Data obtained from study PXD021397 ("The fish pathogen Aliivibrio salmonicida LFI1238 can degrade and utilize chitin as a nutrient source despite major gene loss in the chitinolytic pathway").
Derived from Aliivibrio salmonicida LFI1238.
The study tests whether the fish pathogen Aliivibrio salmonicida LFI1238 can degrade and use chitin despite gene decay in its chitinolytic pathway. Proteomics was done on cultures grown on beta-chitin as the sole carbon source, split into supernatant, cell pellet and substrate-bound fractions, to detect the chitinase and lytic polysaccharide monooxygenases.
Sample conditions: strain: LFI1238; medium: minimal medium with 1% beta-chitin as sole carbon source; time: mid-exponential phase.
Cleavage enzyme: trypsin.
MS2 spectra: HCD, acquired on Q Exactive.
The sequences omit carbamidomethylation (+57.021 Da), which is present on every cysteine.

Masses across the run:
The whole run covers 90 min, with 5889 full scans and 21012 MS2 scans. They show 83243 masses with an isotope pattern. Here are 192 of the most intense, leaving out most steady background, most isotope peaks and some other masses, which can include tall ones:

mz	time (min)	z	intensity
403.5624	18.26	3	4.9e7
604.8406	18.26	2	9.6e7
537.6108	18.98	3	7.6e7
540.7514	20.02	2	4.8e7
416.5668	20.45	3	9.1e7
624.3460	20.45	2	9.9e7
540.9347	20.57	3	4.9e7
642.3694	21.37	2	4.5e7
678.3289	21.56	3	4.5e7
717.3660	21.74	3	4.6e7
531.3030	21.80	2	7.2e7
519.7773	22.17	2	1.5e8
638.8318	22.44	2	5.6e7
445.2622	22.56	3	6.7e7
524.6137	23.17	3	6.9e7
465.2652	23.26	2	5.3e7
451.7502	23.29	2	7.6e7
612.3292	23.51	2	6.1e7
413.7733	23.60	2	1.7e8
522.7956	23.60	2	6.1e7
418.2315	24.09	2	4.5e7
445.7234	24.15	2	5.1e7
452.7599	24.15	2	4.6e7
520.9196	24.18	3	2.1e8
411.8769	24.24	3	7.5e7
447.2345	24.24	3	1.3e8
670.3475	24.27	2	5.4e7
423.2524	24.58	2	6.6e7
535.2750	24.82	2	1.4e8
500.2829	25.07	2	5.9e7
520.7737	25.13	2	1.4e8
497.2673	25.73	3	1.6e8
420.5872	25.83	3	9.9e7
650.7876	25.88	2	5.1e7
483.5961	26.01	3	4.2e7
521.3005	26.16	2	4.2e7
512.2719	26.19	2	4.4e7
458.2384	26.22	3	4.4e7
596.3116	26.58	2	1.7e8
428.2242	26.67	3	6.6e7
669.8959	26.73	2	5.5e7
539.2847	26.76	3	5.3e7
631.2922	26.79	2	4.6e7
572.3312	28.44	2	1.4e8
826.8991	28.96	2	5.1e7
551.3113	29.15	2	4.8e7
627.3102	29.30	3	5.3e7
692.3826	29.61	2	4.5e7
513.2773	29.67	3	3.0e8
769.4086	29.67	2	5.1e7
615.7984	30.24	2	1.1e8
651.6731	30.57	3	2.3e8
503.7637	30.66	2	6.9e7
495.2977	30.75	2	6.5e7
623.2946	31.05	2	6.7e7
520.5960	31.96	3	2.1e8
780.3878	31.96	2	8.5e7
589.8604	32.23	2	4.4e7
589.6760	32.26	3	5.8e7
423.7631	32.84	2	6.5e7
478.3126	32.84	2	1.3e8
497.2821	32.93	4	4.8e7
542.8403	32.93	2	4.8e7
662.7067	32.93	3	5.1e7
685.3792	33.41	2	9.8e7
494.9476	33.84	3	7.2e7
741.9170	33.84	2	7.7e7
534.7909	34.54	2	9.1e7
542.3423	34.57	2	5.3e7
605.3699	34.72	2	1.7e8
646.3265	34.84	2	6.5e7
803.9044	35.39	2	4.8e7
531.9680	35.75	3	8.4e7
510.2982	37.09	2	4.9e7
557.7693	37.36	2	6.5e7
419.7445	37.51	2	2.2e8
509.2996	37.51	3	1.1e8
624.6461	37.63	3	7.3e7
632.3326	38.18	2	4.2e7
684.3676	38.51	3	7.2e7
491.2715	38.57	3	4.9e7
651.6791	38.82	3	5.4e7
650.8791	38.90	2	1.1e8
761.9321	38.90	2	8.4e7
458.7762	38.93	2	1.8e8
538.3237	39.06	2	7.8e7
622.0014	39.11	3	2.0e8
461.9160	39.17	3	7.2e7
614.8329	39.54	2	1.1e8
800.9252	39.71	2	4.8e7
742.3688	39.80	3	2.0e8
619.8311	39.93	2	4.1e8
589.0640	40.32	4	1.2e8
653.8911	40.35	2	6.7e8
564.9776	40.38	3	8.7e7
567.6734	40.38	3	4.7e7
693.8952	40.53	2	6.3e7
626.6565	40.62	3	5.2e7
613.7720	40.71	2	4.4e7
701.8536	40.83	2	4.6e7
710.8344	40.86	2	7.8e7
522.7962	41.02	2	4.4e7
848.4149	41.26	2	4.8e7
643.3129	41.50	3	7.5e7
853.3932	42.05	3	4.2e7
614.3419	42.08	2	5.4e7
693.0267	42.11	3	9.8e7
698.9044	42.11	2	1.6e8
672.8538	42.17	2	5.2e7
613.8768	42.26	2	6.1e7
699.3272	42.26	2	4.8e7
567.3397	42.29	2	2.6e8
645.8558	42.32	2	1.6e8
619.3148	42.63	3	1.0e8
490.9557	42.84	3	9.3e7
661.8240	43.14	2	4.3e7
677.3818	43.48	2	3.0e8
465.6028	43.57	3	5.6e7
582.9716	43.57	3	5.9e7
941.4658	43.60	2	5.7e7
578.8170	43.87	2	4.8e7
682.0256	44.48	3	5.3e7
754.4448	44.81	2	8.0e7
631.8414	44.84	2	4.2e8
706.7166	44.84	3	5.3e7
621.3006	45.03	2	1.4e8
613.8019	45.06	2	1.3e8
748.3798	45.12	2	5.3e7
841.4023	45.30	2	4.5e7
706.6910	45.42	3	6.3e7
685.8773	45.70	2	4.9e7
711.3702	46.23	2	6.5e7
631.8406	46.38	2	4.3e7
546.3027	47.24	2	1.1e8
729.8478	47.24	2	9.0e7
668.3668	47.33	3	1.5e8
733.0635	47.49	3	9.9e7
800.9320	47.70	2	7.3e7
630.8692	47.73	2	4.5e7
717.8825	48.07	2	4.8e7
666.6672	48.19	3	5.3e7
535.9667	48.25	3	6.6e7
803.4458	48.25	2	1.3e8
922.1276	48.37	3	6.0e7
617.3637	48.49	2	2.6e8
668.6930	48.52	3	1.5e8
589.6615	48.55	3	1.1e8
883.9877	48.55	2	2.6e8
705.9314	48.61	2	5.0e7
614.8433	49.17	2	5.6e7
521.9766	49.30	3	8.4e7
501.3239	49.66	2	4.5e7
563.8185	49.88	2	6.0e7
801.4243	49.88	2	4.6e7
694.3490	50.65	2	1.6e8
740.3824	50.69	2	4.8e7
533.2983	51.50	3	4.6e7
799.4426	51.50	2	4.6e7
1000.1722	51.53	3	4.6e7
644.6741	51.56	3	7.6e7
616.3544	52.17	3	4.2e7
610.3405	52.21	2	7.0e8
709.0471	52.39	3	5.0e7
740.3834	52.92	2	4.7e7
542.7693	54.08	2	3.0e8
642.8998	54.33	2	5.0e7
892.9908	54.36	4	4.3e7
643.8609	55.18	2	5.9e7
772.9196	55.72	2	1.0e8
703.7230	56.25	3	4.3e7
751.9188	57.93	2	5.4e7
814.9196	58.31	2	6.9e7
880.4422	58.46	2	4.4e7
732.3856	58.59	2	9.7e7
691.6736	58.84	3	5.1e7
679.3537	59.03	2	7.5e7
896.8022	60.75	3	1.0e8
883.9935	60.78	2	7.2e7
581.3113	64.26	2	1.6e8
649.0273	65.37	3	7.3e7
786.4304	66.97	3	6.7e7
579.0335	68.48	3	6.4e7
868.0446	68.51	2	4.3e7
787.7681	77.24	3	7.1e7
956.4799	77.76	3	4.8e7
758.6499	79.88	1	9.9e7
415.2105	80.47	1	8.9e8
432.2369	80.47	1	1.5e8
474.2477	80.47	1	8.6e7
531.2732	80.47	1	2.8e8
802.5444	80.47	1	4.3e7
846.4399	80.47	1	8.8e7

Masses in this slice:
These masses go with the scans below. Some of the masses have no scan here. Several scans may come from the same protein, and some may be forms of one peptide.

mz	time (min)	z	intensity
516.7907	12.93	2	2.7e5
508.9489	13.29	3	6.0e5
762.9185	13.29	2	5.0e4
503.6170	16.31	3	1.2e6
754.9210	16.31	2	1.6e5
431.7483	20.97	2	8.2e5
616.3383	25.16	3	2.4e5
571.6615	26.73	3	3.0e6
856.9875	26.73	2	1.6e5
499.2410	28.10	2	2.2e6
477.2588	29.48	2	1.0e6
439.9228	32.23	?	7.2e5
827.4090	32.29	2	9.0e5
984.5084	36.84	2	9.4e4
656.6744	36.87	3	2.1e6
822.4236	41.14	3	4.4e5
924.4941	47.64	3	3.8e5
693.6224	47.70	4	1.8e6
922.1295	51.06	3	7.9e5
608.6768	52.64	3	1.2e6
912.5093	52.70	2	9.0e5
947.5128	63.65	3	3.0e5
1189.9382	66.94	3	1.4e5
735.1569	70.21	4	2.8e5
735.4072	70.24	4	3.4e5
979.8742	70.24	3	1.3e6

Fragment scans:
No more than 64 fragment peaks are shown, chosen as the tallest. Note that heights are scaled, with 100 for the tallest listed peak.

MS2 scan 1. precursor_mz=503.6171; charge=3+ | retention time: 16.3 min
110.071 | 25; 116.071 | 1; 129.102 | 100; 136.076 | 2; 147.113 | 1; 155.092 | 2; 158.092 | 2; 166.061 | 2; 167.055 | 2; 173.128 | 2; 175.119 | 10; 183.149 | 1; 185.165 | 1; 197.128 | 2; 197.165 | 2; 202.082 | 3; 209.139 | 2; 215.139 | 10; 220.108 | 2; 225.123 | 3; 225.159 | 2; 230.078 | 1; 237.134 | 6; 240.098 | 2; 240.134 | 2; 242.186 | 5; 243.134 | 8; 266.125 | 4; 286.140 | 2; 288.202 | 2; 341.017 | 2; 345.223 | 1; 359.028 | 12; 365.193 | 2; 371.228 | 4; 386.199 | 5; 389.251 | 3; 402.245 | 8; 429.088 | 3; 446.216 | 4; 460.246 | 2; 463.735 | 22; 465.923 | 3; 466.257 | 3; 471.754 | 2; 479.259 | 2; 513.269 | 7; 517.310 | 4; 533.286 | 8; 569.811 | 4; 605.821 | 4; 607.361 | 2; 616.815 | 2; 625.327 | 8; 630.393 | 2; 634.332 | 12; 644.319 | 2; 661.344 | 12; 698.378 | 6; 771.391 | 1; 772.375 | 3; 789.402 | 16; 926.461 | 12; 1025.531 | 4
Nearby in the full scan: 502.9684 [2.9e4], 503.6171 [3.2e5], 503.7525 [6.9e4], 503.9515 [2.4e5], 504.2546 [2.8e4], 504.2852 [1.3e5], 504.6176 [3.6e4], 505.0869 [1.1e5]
Call: LKEIVHQQMGGLR
Estimated confidence: 0.99
From: Inosine-5'-monophosphate dehydrogenase (guaB, B6EGZ5)
Peak identities: immonium H (110.071); y1-NH3 (158.092); y1 (175.119); internal-VH-CO (209.139); internal-EI-CO (215.139); internal-EI-H2O (225.123); b2-NH3 (225.159); internal-VH (237.134); b2 (242.186); internal-EI (243.134); internal-HQ (266.125); y2 (288.202); y3 (345.223); internal-VHQ (365.193); b3 (371.228); y4 (402.245); y8^2 (463.735); y12^3 (465.923); y12^3 isotope (466.257); internal-EIVH (479.259); y9^2 (513.269); y5 (533.286); y10^2 (569.811); y11-H2O^2 (625.327); y11^2 (634.332); y6-NH3 (644.319); y6 (661.344); y12^2 (698.378); y7-NH3 (772.375); y7 (789.402); y8 (926.461); y9 (1025.531)

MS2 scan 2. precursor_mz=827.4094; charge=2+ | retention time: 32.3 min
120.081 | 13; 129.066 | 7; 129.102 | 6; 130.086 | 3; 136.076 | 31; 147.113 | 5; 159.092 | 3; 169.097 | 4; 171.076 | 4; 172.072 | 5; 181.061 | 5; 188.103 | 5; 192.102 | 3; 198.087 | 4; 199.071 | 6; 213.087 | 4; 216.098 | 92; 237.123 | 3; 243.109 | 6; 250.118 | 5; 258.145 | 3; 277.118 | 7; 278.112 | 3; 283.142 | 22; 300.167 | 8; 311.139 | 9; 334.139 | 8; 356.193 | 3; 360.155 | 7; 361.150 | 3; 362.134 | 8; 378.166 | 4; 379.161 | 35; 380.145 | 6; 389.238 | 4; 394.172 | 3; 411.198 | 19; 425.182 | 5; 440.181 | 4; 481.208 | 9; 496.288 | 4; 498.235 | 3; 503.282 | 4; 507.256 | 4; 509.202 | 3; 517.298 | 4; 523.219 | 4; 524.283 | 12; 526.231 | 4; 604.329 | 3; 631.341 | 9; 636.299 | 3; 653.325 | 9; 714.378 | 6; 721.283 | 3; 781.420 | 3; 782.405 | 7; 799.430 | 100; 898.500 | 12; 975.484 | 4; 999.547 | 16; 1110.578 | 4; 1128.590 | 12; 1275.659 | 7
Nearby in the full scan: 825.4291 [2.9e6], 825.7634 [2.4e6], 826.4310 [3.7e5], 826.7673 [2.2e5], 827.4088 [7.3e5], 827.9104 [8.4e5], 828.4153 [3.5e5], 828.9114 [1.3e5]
Call: TNYFETVPANQLEK
Estimated confidence: 0.99
From: Exported pepdidase, putative zinc protease (VSAL_I0642, B6EGB2)
Peak identities: immonium F (120.081); y1-H2O (129.102); y1-NH3 (130.086); immonium Y (136.076); y1 (147.113); internal-PA (169.097); a2 (188.103); b2-H2O (198.087); b2-NH3 (199.071); b2 (216.098); internal-NQ (243.109); internal-NY-CO (250.118); y2-H2O (258.145); internal-FE (277.118); internal-NY (278.112); internal-PAN (283.142); internal-YF (311.139); internal-NQL (356.193); internal-FET-H2O (360.155); b3-H2O (361.150); b3-NH3 (362.134); internal-FET (378.166); b3 (379.161); y3 (389.238); internal-PANQ (411.198); internal-NYF (425.182); internal-YFE (440.181); a4 (498.235); b4-NH3 (509.202); y4 (517.298); internal-PANQL (524.283); b4 (526.231); y5 (631.341); internal-PANQLE (653.325); y7-H2O (781.420); y7-NH3 (782.405); y7 (799.430); y8 (898.500); y9 (999.547); y10-H2O (1110.578); y10 (1128.590); y11 (1275.659)

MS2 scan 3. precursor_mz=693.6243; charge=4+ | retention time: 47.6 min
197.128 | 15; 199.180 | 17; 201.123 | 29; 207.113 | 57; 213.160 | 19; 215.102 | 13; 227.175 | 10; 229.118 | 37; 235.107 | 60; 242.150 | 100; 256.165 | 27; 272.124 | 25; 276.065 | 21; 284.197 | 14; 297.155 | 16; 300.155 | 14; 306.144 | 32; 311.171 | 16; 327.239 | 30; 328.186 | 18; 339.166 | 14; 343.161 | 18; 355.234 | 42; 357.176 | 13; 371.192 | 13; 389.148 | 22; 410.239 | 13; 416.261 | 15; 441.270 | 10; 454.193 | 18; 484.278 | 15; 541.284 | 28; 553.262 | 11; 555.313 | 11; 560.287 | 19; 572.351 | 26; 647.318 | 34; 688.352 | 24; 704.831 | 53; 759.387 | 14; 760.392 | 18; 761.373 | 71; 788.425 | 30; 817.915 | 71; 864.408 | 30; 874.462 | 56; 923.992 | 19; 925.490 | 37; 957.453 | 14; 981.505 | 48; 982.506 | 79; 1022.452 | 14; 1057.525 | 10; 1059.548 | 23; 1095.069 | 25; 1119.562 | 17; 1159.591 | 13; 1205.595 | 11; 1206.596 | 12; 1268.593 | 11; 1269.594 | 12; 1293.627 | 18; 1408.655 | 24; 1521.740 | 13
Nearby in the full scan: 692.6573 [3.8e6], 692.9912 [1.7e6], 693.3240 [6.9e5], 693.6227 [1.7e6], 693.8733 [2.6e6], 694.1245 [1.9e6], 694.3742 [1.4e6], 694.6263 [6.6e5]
Call: VAALVEAGVDVLLIDSSHGHSEGVLQR
Estimated confidence: 0.99
From: Inosine-5'-monophosphate dehydrogenase (guaB, B6EGZ5)
Peak identities: internal-LL-CO (199.180); internal-VE-CO (201.123); internal-LV (213.160); internal-VD (215.102); internal-LL (227.175); internal-VE (229.118); b3 (242.150); internal-AAL (256.165); internal-GVD (272.124); internal-ALV (284.197); internal-VEA (300.155); a4 (327.239); internal-DVL (328.186); internal-AGVD (343.161); b4 (355.234); internal-VEAG (357.176); internal-GVDV (371.192); y3 (416.261); internal-DVLL (441.270); y10^2 (560.287); y5 (572.351); y12^2 (647.318); y13^2 (704.831); y14^2 (761.373); y7 (788.425); y15^2 (817.915); y16^2 (874.462); b19^2 (923.992); b10 (925.490); y18^2 (981.505); y9 (982.506); y20^2 (1059.548); y21^2 (1095.069); y10 (1119.562); y22^2 (1159.591); y11 (1206.596); y12 (1293.627); y13 (1408.655); y14 (1521.740)

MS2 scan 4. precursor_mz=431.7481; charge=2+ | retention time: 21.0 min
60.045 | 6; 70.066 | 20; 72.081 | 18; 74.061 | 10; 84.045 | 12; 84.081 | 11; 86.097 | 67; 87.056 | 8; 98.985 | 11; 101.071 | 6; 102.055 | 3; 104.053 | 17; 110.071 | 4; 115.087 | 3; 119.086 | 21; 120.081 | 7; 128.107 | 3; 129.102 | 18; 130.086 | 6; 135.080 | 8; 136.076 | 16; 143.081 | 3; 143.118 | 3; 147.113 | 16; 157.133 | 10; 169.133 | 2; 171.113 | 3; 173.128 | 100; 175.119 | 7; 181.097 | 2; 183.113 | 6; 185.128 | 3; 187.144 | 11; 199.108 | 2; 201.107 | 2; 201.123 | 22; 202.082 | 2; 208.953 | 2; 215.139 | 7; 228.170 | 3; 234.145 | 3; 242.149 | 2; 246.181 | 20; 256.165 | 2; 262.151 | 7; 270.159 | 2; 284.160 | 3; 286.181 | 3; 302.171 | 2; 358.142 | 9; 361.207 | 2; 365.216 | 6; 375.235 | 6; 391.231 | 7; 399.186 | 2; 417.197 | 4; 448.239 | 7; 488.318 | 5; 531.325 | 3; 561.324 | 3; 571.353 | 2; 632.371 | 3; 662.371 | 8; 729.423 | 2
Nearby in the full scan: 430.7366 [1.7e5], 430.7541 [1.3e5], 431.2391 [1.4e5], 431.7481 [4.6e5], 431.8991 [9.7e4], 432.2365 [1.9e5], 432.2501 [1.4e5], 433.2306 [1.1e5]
Call: SLTLSDVK
Estimated confidence: 0.99
From: Exported pepdidase, putative zinc protease (VSAL_I0642, B6EGB2)
Peak identities: a1 (60.045); immonium V (72.081); immonium T (74.061); immonium K-NH3 (84.081); immonium L/I (86.097); y1-H2O (129.102); y1-NH3 (130.086); y1 (147.113); a2 (173.128); b2-H2O (183.113); internal-LT-CO (187.144); b2 (201.123); internal-LT (215.139); y2-H2O (228.170); y2 (246.181); b3-H2O (284.160); b3 (302.171); y3 (361.207); internal-TLSD (417.197); y4 (448.239); y5 (561.324); y6 (662.371)

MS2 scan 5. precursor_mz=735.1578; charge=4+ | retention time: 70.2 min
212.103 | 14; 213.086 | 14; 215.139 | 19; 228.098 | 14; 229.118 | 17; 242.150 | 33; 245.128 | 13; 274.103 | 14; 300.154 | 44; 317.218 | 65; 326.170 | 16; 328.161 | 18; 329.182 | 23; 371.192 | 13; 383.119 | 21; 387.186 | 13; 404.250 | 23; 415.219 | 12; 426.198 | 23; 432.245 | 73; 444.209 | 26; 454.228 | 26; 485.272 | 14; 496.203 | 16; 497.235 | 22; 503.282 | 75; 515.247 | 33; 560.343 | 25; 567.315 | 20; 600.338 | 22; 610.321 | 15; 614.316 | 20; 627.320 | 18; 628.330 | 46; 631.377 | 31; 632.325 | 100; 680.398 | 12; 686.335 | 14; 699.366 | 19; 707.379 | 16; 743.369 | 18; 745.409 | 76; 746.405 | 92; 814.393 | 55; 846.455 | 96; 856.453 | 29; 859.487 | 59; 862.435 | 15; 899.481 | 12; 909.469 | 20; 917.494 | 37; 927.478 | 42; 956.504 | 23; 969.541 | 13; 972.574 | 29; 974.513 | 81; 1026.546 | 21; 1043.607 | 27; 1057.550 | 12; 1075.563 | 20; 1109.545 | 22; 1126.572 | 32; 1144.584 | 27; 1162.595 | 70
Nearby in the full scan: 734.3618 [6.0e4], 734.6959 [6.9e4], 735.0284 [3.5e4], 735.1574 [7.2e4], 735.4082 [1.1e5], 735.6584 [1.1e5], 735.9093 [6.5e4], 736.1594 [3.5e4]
Call: AAFPDLQIIGGNVATGLGAQALIDAGVSAVK
Estimated confidence: 0.90
From: Inosine-5'-monophosphate dehydrogenase (guaB, B6EGZ5)
Peak identities: internal-LGA (242.150); internal-IDA (300.154); y3 (317.218); internal-PDL (326.170); internal-GGNV (328.161); internal-VATG (329.182); y4 (404.250); internal-PDLQ (454.228); y6 (560.343); internal-PDLQI (567.315); y7 (631.377); internal-PDLQII (680.398); b7 (743.369); y8 (746.405); b8 (856.453); y9 (859.487); b9 (969.541); y10 (972.574); y11 (1043.607)

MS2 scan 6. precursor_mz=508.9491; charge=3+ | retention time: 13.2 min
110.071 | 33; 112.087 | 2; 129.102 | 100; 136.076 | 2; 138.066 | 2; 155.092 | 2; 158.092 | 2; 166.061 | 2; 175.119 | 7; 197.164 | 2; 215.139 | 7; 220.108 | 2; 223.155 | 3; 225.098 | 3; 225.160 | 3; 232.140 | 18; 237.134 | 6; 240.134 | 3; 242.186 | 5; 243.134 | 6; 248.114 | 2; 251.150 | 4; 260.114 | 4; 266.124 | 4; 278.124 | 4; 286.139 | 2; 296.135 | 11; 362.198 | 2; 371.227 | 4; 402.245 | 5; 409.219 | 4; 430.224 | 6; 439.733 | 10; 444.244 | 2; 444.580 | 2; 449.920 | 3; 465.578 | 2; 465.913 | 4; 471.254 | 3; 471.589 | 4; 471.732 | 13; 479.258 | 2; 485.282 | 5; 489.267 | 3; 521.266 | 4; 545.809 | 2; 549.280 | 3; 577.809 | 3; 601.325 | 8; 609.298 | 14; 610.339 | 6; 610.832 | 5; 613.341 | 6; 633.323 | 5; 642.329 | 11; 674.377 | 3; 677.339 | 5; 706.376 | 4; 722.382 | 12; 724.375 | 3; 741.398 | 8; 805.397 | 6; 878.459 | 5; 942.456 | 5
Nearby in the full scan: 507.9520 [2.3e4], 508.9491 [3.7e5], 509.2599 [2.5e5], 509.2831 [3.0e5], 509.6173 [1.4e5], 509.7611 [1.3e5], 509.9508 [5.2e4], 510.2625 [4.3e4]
Relative to scan 1, the neutral mass is about 16.00 Da heavier. Shared peaks include scan 1's b2, b3, y1 and y4. Shifted by that mass, divided by the ion's charge: scan 1's y5 to 549.280, y6 to 677.339, y7 to 805.397, y8 to 942.456, y8^2 to 471.732.
Call: LKEIVHQQM(+15.99)GGLR
Estimated confidence: 0.99
From: Inosine-5'-monophosphate dehydrogenase (guaB, B6EGZ5)
Peak identities: immonium H (110.071); immonium R-NH3 (112.087); y1-NH3 (158.092); y1 (175.119); b2-NH3 (225.160); b2 (242.186); b3 (371.227); y4 (402.245); y8-CH4SO^2 (439.733); y12^3 (471.254); y12^3 isotope (471.589); y8^2 (471.732); internal-EIVH (479.258); y5-CH4SO (485.282); y9-CH4SO^2 (489.267); y9^2 (521.266); y10-CH4SO^2 (545.809); y5 (549.280); y10^2 (577.809); y6-CH4SO (613.341); y11-H2O^2 (633.323); y11^2 (642.329); y12-CH4SO^2 (674.377); y6 (677.339); y12^2 (706.376); y7-CH4SO (741.398); y7 (805.397); y8-CH4SO (878.459); y8 (942.456)

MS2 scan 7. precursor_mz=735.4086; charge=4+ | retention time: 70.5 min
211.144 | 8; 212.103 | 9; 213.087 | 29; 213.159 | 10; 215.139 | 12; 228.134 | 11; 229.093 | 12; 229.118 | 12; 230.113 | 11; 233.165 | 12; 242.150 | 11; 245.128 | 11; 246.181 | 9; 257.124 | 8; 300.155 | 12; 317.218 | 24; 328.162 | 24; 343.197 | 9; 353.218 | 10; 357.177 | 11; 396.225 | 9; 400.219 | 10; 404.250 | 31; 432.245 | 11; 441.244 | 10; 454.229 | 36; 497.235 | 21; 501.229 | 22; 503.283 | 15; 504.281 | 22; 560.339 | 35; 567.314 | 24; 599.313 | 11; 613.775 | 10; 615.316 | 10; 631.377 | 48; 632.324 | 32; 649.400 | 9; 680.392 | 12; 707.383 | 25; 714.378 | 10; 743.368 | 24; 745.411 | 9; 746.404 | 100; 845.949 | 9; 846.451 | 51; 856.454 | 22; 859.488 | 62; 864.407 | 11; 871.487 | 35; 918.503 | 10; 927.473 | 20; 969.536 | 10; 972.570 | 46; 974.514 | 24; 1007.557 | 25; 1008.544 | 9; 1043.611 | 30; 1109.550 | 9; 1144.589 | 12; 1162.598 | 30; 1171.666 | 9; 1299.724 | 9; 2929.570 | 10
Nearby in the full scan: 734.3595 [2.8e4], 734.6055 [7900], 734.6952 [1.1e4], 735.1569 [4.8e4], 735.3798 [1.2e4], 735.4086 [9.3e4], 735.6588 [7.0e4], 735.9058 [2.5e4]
Call: AAFPDLQIIGGNVATGLGAQALIDAGVSAVK picked at isotope +1
Estimated confidence: 0.99
From: Inosine-5'-monophosphate dehydrogenase (guaB, B6EGZ5)
Peak identities: internal-ATG-H2O (212.103); internal-IGG (228.134); internal-GGN (229.093); internal-ATG (230.113); internal-LGA (242.150); y2 (246.181); internal-GAQ (257.124); internal-IDA (300.155); y3 (317.218); internal-GGNV (328.162); internal-ATGL (343.197); internal-DLQ (357.177); y4 (404.250); internal-PDLQ (454.229); y6 (560.339); internal-PDLQI (567.314); b6 (615.316); y7 (631.377); internal-PDLQII (680.392); b7 (743.368); y8 (746.404); b8 (856.454); y9 (859.488); b9 (969.536); y10 (972.570); b10-H2O (1008.544); y11 (1043.611); y12 (1171.666); y14 (1299.724)

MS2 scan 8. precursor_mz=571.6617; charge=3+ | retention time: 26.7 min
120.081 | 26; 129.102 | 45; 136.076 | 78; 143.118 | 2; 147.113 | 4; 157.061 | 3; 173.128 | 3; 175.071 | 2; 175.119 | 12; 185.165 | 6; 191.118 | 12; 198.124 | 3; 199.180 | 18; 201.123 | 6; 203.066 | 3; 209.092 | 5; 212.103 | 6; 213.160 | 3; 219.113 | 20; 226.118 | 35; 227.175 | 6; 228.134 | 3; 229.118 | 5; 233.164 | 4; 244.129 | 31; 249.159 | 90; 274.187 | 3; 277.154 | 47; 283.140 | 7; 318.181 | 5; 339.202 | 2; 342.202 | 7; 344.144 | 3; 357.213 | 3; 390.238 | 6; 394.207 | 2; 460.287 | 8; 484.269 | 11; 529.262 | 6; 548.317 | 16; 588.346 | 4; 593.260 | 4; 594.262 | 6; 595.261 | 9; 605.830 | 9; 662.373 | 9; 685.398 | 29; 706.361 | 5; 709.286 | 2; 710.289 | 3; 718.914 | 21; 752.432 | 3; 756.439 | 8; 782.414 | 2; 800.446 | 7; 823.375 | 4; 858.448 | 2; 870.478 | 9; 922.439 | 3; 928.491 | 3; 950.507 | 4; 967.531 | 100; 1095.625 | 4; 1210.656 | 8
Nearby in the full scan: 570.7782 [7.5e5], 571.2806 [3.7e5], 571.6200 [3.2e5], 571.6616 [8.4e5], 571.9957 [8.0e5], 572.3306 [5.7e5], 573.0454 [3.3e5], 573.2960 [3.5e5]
Call: IYLIDKPNAPQSVVR
Estimated confidence: 0.99
From: Exported pepdidase, putative zinc protease (VSAL_I0642, B6EGB2)
Peak identities: immonium Y (136.076); y1 (175.119); internal-PQ-CO (198.124); internal-LI-CO (199.180); internal-ID-CO (201.123); internal-PN (212.103); internal-PQ (226.118); internal-LI (227.175); internal-ID (229.118); internal-DK (244.129); a2 (249.159); y2 (274.187); b2 (277.154); internal-PNA (283.140); internal-LID (342.202); internal-IDK (357.213); b3 (390.238); y4 (460.287); y9^2 (484.269); y10^2 (548.317); y5 (588.346); y11^2 (605.830); y12^2 (662.373); y6 (685.398); y13^2 (718.914); y7 (756.439); y14^2 (800.446); y8 (870.478); y9-NH3 (950.507); y9 (967.531); y10 (1095.625); y11 (1210.656)

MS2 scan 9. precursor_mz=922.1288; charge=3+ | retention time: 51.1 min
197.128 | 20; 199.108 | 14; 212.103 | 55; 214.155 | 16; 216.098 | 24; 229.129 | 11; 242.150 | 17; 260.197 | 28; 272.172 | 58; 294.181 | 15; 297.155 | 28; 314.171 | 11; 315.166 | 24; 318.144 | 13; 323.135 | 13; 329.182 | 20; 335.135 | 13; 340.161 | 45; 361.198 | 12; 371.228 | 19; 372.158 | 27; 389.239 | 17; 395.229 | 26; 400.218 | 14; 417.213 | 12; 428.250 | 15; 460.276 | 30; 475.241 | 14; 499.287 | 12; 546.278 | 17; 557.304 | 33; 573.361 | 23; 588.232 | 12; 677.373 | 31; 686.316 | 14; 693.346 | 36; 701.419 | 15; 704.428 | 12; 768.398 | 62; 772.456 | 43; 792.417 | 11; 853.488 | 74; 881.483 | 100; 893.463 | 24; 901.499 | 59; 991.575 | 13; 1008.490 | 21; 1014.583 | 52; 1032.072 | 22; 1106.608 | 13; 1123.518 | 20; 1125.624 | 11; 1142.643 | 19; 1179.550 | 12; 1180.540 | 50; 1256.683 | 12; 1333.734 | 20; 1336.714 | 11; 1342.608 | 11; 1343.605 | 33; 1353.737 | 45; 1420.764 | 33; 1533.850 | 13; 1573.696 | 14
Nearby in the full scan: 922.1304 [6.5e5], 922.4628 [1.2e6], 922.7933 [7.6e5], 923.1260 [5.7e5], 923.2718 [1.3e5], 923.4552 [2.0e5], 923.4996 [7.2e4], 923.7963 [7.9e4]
Call: VSQLASNETFYGNPNQLEAQLAELK
Estimated confidence: 0.99
From: Exported pepdidase, putative zinc protease (VSAL_I0642, B6EGB2)
Peak identities: y2 (260.197); b3-H2O (297.155); internal-LEA (314.171); b3 (315.166); internal-SQL (329.182); internal-YGN (335.135); internal-PNQ (340.161); y3-H2O (371.228); y3 (389.239); internal-SQLA (400.218); b4 (428.250); y4 (460.276); b5 (499.287); y5 (573.361); y12^2 (677.373); y6 (701.419); y7 (772.456); y8 (901.499); y9 (1014.583); y10-NH3 (1125.624); y10 (1142.643); y11 (1256.683); y12-NH3 (1336.714); y12 (1353.737)

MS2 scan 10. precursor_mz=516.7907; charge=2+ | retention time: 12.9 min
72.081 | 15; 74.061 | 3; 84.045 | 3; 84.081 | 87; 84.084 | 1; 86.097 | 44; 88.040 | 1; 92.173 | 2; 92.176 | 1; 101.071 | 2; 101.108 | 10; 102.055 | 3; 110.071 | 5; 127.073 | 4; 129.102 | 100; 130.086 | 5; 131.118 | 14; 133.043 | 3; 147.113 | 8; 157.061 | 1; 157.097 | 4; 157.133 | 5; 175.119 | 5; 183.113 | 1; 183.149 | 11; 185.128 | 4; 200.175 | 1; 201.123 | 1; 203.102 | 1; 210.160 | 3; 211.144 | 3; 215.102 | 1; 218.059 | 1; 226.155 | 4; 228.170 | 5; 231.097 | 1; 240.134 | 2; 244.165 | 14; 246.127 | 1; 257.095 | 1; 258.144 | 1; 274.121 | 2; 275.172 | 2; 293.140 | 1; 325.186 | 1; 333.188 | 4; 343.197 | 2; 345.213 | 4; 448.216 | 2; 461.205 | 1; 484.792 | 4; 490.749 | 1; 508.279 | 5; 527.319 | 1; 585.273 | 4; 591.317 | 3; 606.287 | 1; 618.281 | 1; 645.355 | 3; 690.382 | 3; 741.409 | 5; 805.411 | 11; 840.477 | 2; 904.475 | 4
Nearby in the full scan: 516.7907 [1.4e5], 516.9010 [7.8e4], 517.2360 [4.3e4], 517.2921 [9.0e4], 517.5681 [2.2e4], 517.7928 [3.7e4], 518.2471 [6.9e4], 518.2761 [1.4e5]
Call: KVDVVM(+15.99)TPK
Estimated confidence: 0.99
From: Inosine-5'-monophosphate dehydrogenase (guaB, B6EGZ5)
Peak identities: immonium V (72.081); immonium T (74.061); immonium K-NH3 (84.081); immonium D (88.040); a1 (101.108); y1-H2O (129.102); y1-NH3 (130.086); y1 (147.113); a2 (200.175); b2-H2O (210.160); b2-NH3 (211.144); y2-H2O (226.155); b2 (228.170); y2 (244.165); b3-H2O (325.186); b3 (343.197); y3 (345.213); internal-DVVM(+15.99) (461.205); parent-CH4SO^2 (484.792); parent-NH3^2 (508.279); y5-CH4SO (527.319); y5 (591.317); y6 (690.382); y7-CH4SO (741.409); y7 (805.411); y8-CH4SO (840.477); y8 (904.475)

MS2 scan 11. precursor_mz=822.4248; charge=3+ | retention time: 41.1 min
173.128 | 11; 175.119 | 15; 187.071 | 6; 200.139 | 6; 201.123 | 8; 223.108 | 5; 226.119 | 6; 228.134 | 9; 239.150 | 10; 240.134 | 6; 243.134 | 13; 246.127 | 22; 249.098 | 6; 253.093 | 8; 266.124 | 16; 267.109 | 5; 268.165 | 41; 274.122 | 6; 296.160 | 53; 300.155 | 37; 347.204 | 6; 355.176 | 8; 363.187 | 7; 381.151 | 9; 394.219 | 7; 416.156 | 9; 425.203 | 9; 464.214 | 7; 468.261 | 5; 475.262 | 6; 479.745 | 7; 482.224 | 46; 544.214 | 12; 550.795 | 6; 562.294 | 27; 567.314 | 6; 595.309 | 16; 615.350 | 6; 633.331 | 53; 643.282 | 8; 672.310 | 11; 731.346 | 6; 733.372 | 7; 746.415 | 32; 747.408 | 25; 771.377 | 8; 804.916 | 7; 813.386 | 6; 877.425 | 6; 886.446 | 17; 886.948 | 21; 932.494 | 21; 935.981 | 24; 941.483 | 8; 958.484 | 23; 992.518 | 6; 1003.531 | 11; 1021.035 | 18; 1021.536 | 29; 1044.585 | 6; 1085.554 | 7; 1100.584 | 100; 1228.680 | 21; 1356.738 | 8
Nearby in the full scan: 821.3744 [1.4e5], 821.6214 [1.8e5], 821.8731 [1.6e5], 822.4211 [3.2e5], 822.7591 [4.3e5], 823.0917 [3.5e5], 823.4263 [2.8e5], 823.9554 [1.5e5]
Call: (-17.03)-QAIEGLVYDHQKPAWLASQATR
Estimated confidence: 0.99
From: Exported pepdidase, putative zinc protease (VSAL_I0642, B6EGB2)
Peak identities: y1 (175.119); internal-EG (187.071); internal-IE (243.134); internal-DH (253.093); internal-HQ (266.124); a3 (268.165); b3 (296.160); internal-IEG (300.155); y3 (347.204); internal-PAW (355.176); internal-DHQ (381.151); internal-HQK (394.219); internal-YDH (416.156); b4 (425.203); b5-H2O (464.214); internal-PAWL (468.261); y4 (475.262); b5 (482.224); internal-YDHQ (544.214); y10^2 (550.795); y5 (562.294); a6 (567.314); b6 (595.309); y6 (633.331); y7 (746.415); y13^2 (747.408); y14^2 (804.916); y15^2 (886.446); y15^2 isotope (886.948); y8 (932.494); y16^2 (935.981); y17^2 (992.518); y9 (1003.531); y18^2 (1021.035); y18^2 isotope (1021.536); y19^2 (1085.554); y10 (1100.584); y11 (1228.680); y12 (1356.738)

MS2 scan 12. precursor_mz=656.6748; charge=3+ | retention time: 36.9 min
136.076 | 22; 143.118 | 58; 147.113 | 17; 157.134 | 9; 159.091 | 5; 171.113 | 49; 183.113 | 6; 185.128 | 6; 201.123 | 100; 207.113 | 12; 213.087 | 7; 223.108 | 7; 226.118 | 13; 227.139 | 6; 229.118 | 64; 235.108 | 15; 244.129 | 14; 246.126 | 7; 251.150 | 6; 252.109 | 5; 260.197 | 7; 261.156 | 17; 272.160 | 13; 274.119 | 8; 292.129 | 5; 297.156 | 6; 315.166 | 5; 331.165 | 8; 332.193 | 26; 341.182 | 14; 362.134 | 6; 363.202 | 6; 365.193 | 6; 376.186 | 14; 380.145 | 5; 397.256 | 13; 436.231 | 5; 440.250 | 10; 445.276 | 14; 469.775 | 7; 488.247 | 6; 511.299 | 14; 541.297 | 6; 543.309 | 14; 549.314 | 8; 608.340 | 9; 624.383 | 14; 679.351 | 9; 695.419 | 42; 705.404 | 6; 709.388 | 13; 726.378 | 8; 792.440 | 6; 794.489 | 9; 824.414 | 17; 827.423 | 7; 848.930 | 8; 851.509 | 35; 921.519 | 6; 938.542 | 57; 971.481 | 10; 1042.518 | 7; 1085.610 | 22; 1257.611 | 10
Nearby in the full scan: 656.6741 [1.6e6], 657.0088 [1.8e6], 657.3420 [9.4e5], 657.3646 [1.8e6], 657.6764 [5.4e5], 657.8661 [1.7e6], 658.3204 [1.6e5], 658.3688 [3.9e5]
Call: AVTPDKVSQAFDTYIANK
Estimated confidence: 0.99
From: Exported pepdidase, putative zinc protease (VSAL_I0642, B6EGB2)
Peak identities: immonium Y (136.076); a2 (143.118); y1 (147.113); b2 (171.113); y2-NH3 (244.129); y2 (261.156); b3 (272.160); y3-NH3 (315.166); y3 (332.193); internal-PDK (341.182); internal-DTY-H2O (362.134); internal-DTY (380.145); internal-PDKV (440.250); y4 (445.276); y5 (608.340); y6 (709.388); y7 (824.414); y15^2 (848.930); y8 (971.481); y9 (1042.518); y11 (1257.611)

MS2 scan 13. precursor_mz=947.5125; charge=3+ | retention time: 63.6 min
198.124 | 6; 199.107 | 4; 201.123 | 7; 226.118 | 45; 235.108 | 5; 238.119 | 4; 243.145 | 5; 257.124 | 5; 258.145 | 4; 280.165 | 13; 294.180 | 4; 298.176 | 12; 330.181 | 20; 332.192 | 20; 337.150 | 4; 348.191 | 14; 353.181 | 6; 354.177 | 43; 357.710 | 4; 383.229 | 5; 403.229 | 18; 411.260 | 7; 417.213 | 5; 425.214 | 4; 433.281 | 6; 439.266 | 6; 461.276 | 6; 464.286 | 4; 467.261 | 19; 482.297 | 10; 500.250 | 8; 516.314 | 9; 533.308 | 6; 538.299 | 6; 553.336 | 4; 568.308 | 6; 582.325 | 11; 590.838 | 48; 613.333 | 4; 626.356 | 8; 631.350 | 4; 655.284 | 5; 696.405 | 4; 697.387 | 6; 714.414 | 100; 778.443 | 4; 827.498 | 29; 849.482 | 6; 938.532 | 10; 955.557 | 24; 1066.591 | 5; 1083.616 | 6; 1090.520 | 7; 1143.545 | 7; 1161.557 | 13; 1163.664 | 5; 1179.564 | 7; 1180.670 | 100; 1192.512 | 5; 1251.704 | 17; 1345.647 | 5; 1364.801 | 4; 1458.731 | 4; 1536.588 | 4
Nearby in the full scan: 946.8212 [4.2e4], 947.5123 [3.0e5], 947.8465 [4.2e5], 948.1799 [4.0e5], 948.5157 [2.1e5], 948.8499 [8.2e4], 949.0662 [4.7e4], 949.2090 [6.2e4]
Call: LSFLSTWEGSAPSLLAPQQLPTLAGQK
Estimated confidence: 0.99
From: Exported pepdidase, putative zinc protease (VSAL_I0642, B6EGB2)
Peak identities: internal-PQ-CO (198.124); internal-PT (199.107); b2 (201.123); internal-PQ (226.118); internal-SF (235.108); internal-QQ (257.124); y2-NH3 (258.145); internal-PSL-H2O (280.165); internal-PSL (298.176); b3-H2O (330.181); y3 (332.192); b3 (348.191); internal-PQQ (354.177); y7^2 (357.710); internal-PTLA (383.229); y4 (403.229); internal-PSLL (411.260); internal-APQQ (425.214); a4 (433.281); b4 (461.276); internal-PQQL (467.261); internal-PSLLA (482.297); y5 (516.314); y10-H2O^2 (533.308); internal-PTLAGQ (568.308); y11-NH3^2 (582.325); y11^2 (590.838); y12^2 (626.356); b6-H2O (631.350); y7-H2O (696.405); y7-NH3 (697.387); y7 (714.414); y8 (827.498); y9-NH3 (938.532); y9 (955.557); y10-NH3 (1066.591); y10 (1083.616); b10-H2O (1090.520); b11-H2O (1161.557); b11 (1179.564); y11 (1180.670); y12 (1251.704); b13-H2O (1345.647); b14-H2O (1458.731)

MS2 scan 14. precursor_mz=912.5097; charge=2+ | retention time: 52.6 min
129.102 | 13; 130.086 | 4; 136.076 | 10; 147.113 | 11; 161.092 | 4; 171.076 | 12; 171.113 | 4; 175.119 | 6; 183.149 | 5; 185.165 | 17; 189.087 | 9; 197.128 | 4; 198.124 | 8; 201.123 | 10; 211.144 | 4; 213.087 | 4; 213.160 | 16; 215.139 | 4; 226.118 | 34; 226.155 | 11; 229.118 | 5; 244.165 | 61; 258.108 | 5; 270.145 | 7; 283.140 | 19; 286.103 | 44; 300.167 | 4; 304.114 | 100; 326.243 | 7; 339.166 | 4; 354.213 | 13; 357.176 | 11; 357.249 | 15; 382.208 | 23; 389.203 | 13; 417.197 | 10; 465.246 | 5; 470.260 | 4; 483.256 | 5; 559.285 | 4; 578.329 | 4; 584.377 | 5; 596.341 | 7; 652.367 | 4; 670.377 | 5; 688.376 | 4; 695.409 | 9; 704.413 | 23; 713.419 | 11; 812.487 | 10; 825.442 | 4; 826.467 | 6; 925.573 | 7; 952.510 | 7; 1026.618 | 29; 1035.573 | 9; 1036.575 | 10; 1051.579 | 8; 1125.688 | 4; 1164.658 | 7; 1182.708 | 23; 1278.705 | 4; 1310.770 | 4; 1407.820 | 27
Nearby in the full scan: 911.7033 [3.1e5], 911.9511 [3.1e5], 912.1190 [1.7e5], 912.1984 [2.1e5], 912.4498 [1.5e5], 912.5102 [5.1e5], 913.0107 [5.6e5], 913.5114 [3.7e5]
Call: TSDLPQGVTLVEQVLPK
Estimated confidence: 0.99
From: Exported pepdidase, putative zinc protease (VSAL_I0642, B6EGB2)
Peak identities: y1-H2O (129.102); y1-NH3 (130.086); y1 (147.113); a2 (161.092); b2-H2O (171.076); internal-LP-CO (183.149); internal-LV-CO (185.165); b2 (189.087); internal-TL-H2O (197.128); internal-PQ-CO (198.124); internal-VT (201.123); internal-LP (211.144); internal-LV (213.160); internal-TL (215.139); internal-PQ (226.118); y2-H2O (226.155); internal-DL (229.118); y2 (244.165); internal-EQ (258.108); internal-PQG (283.140); b3-H2O (286.103); b3 (304.114); internal-VEQ-H2O (339.166); internal-VEQ (357.176); y3 (357.249); internal-PQGV (382.208); a4 (389.203); b4 (417.197); internal-LVEQ (470.260); internal-PQGVT (483.256); y5 (584.377); internal-PQGVTL (596.341); y6-H2O (695.409); y13^2 (704.413); y6 (713.419); y7 (812.487); y8 (925.573); y9 (1026.618); y10 (1125.688); y11 (1182.708); y12 (1310.770); y13 (1407.820)

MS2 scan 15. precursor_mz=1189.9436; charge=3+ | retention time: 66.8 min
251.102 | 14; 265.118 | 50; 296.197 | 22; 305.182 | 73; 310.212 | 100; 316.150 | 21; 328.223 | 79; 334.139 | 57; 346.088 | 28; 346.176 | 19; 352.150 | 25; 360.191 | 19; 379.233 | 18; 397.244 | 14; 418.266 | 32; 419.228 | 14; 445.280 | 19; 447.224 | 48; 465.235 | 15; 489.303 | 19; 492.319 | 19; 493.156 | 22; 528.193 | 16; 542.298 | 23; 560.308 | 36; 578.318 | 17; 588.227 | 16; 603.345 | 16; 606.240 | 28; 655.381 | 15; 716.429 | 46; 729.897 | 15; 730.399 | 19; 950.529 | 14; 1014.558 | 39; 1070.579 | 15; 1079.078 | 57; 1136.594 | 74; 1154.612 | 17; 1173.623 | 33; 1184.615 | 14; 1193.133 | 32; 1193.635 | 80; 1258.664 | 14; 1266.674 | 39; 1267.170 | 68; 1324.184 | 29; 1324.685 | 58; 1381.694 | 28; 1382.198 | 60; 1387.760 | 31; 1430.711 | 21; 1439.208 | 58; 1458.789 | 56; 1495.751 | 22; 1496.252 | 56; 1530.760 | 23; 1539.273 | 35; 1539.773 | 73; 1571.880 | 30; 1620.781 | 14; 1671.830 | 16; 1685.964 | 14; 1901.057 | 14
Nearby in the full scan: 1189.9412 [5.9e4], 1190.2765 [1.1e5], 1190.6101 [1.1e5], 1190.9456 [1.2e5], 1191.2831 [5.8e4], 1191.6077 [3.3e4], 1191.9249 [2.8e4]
Call: ILTYSLDDDFIDEQNTLIATLGREDLNALASK
Estimated confidence: 0.99
From: Exported pepdidase, putative zinc protease (VSAL_I0642, B6EGB2)
Peak identities: internal-YS (251.102); internal-TY (265.118); y3 (305.182); b3-H2O (310.212); internal-SLD (316.150); b3 (328.223); internal-TYS-H2O (334.139); internal-DDD (346.088); internal-TYS (352.150); y4 (418.266); internal-LTYS (465.235); y5 (489.303); internal-DDDF (493.156); b5-H2O (560.308); b5 (578.318); y6 (603.345); y7 (716.429); y14^2 (729.897); y14^2 isotope (730.399); y18^2 (950.529); y19^2 (1014.558); y20^2 (1079.078); y21^2 (1136.594); y11 (1173.623); y22-NH3^2 (1184.615); y22^2 (1193.133); y22^2 isotope (1193.635); y23^2 (1266.674); y23^2 isotope (1267.170); y24^2 (1324.184); y24^2 isotope (1324.685); y25^2 (1381.694); y25^2 isotope (1382.198); y13 (1387.760); y26^2 (1439.208); y14 (1458.789); y27^2 (1495.751); y27^2 isotope (1496.252); y28-NH3^2 (1530.760); y28^2 (1539.273); y28^2 isotope (1539.773); y15 (1571.880)

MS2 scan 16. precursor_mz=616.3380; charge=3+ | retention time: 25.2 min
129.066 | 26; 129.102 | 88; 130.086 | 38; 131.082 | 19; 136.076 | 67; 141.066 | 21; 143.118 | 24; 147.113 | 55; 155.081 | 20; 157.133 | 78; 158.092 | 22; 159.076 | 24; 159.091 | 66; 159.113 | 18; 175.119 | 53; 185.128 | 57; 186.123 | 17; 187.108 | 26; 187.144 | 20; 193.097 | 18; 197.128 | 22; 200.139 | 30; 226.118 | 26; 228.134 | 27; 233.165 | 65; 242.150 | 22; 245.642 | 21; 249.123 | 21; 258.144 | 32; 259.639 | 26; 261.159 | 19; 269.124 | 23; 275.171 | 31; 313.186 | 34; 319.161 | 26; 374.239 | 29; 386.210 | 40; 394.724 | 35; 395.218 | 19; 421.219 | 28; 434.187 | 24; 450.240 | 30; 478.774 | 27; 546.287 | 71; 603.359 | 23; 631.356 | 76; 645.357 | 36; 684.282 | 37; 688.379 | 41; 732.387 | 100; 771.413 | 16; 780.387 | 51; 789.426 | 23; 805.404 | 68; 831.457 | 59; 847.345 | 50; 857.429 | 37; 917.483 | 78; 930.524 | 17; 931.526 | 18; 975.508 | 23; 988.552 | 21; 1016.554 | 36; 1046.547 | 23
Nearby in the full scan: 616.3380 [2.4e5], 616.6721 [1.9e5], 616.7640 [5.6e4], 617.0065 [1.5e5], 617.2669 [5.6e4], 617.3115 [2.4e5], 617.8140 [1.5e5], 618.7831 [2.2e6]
Call: RYTPIGTQVVSVGDVQK
Estimated confidence: 0.99
From: Exported pepdidase, putative zinc protease (VSAL_I0642, B6EGB2)
Peak identities: y1-H2O (129.102); y1-NH3 (130.086); internal-GT-CO (131.082); immonium Y (136.076); internal-GT-H2O (141.066); y1 (147.113); internal-GT (159.076); internal-VS-CO (159.113); internal-VS (187.108); internal-QV-CO (200.139); internal-QV (228.134); y2-NH3 (258.144); b4^2 (259.639); y2 (275.171); y3 (374.239); b7-H2O^2 (386.210); b7^2 (395.218); b3 (421.219); b8-H2O^2 (450.240); y5 (546.287); a5 (603.359); b5 (631.356); y6 (645.357); b6 (688.379); y7 (732.387); b7-H2O (771.413); b7 (789.426); y8 (831.457); b8 (917.483); y9 (930.524); y9 isotope (931.526); a9 (988.552); b9 (1016.554)

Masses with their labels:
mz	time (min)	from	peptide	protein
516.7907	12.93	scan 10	KVDVVM(+15.99)TPK	guaB
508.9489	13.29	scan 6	LKEIVHQQM(+15.99)GGLR	guaB
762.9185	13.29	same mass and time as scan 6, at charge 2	LKEIVHQQM(+15.99)GGLR	guaB
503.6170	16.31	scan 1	LKEIVHQQMGGLR	guaB
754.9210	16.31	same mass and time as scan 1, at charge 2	LKEIVHQQMGGLR	guaB
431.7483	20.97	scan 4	SLTLSDVK	Exported pepdidase, putative zinc protease (B6EGB2)
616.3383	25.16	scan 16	RYTPIGTQVVSVGDVQK	Exported pepdidase, putative zinc protease (B6EGB2)
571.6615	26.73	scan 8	IYLIDKPNAPQSVVR	Exported pepdidase, putative zinc protease (B6EGB2)
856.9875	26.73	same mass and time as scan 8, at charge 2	IYLIDKPNAPQSVVR	Exported pepdidase, putative zinc protease (B6EGB2)
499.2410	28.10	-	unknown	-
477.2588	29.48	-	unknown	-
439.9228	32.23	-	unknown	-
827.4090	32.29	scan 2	TNYFETVPANQLEK	Exported pepdidase, putative zinc protease (B6EGB2)
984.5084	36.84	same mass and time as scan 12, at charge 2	AVTPDKVSQAFDTYIANK	Exported pepdidase, putative zinc protease (B6EGB2)
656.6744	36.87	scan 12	AVTPDKVSQAFDTYIANK	Exported pepdidase, putative zinc protease (B6EGB2)
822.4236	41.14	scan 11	(-17.03)-QAIEGLVYDHQKPAWLASQATR	Exported pepdidase, putative zinc protease (B6EGB2)
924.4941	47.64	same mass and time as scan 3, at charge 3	VAALVEAGVDVLLIDSSHGHSEGVLQR	guaB
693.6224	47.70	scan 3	VAALVEAGVDVLLIDSSHGHSEGVLQR	guaB
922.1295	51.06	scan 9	VSQLASNETFYGNPNQLEAQLAELK	Exported pepdidase, putative zinc protease (B6EGB2)
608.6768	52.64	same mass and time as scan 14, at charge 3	TSDLPQGVTLVEQVLPK	Exported pepdidase, putative zinc protease (B6EGB2)
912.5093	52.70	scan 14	TSDLPQGVTLVEQVLPK	Exported pepdidase, putative zinc protease (B6EGB2)
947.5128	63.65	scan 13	LSFLSTWEGSAPSLLAPQQLPTLAGQK	Exported pepdidase, putative zinc protease (B6EGB2)
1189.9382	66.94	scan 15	ILTYSLDDDFIDEQNTLIATLGREDLNALASK	Exported pepdidase, putative zinc protease (B6EGB2)
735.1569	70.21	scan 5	AAFPDLQIIGGNVATGLGAQALIDAGVSAVK	guaB
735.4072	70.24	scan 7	AAFPDLQIIGGNVATGLGAQALIDAGVSAVK picked at isotope +1	guaB
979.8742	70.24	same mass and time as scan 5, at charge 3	AAFPDLQIIGGNVATGLGAQALIDAGVSAVK	guaB

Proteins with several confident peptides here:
- Scans 1, 3, 5, 6, 7 and 10: 4 peptides of Inosine-5'-monophosphate dehydrogenase (guaB, B6EGZ5). These scans cover residues 148-156, 234-260, 266-296 and 427-439 of its 487 residues.
- Scans 2, 4, 8, 9, 11, 12, 13, 14, 15 and 16: 10 peptides of Exported pepdidase, putative zinc protease (VSAL_I0642, B6EGB2). These scans cover residues 26-42, 132-145, 411-453, 641-662, 684-691, 697-713, 720-761 and 883-914 of its 950 residues.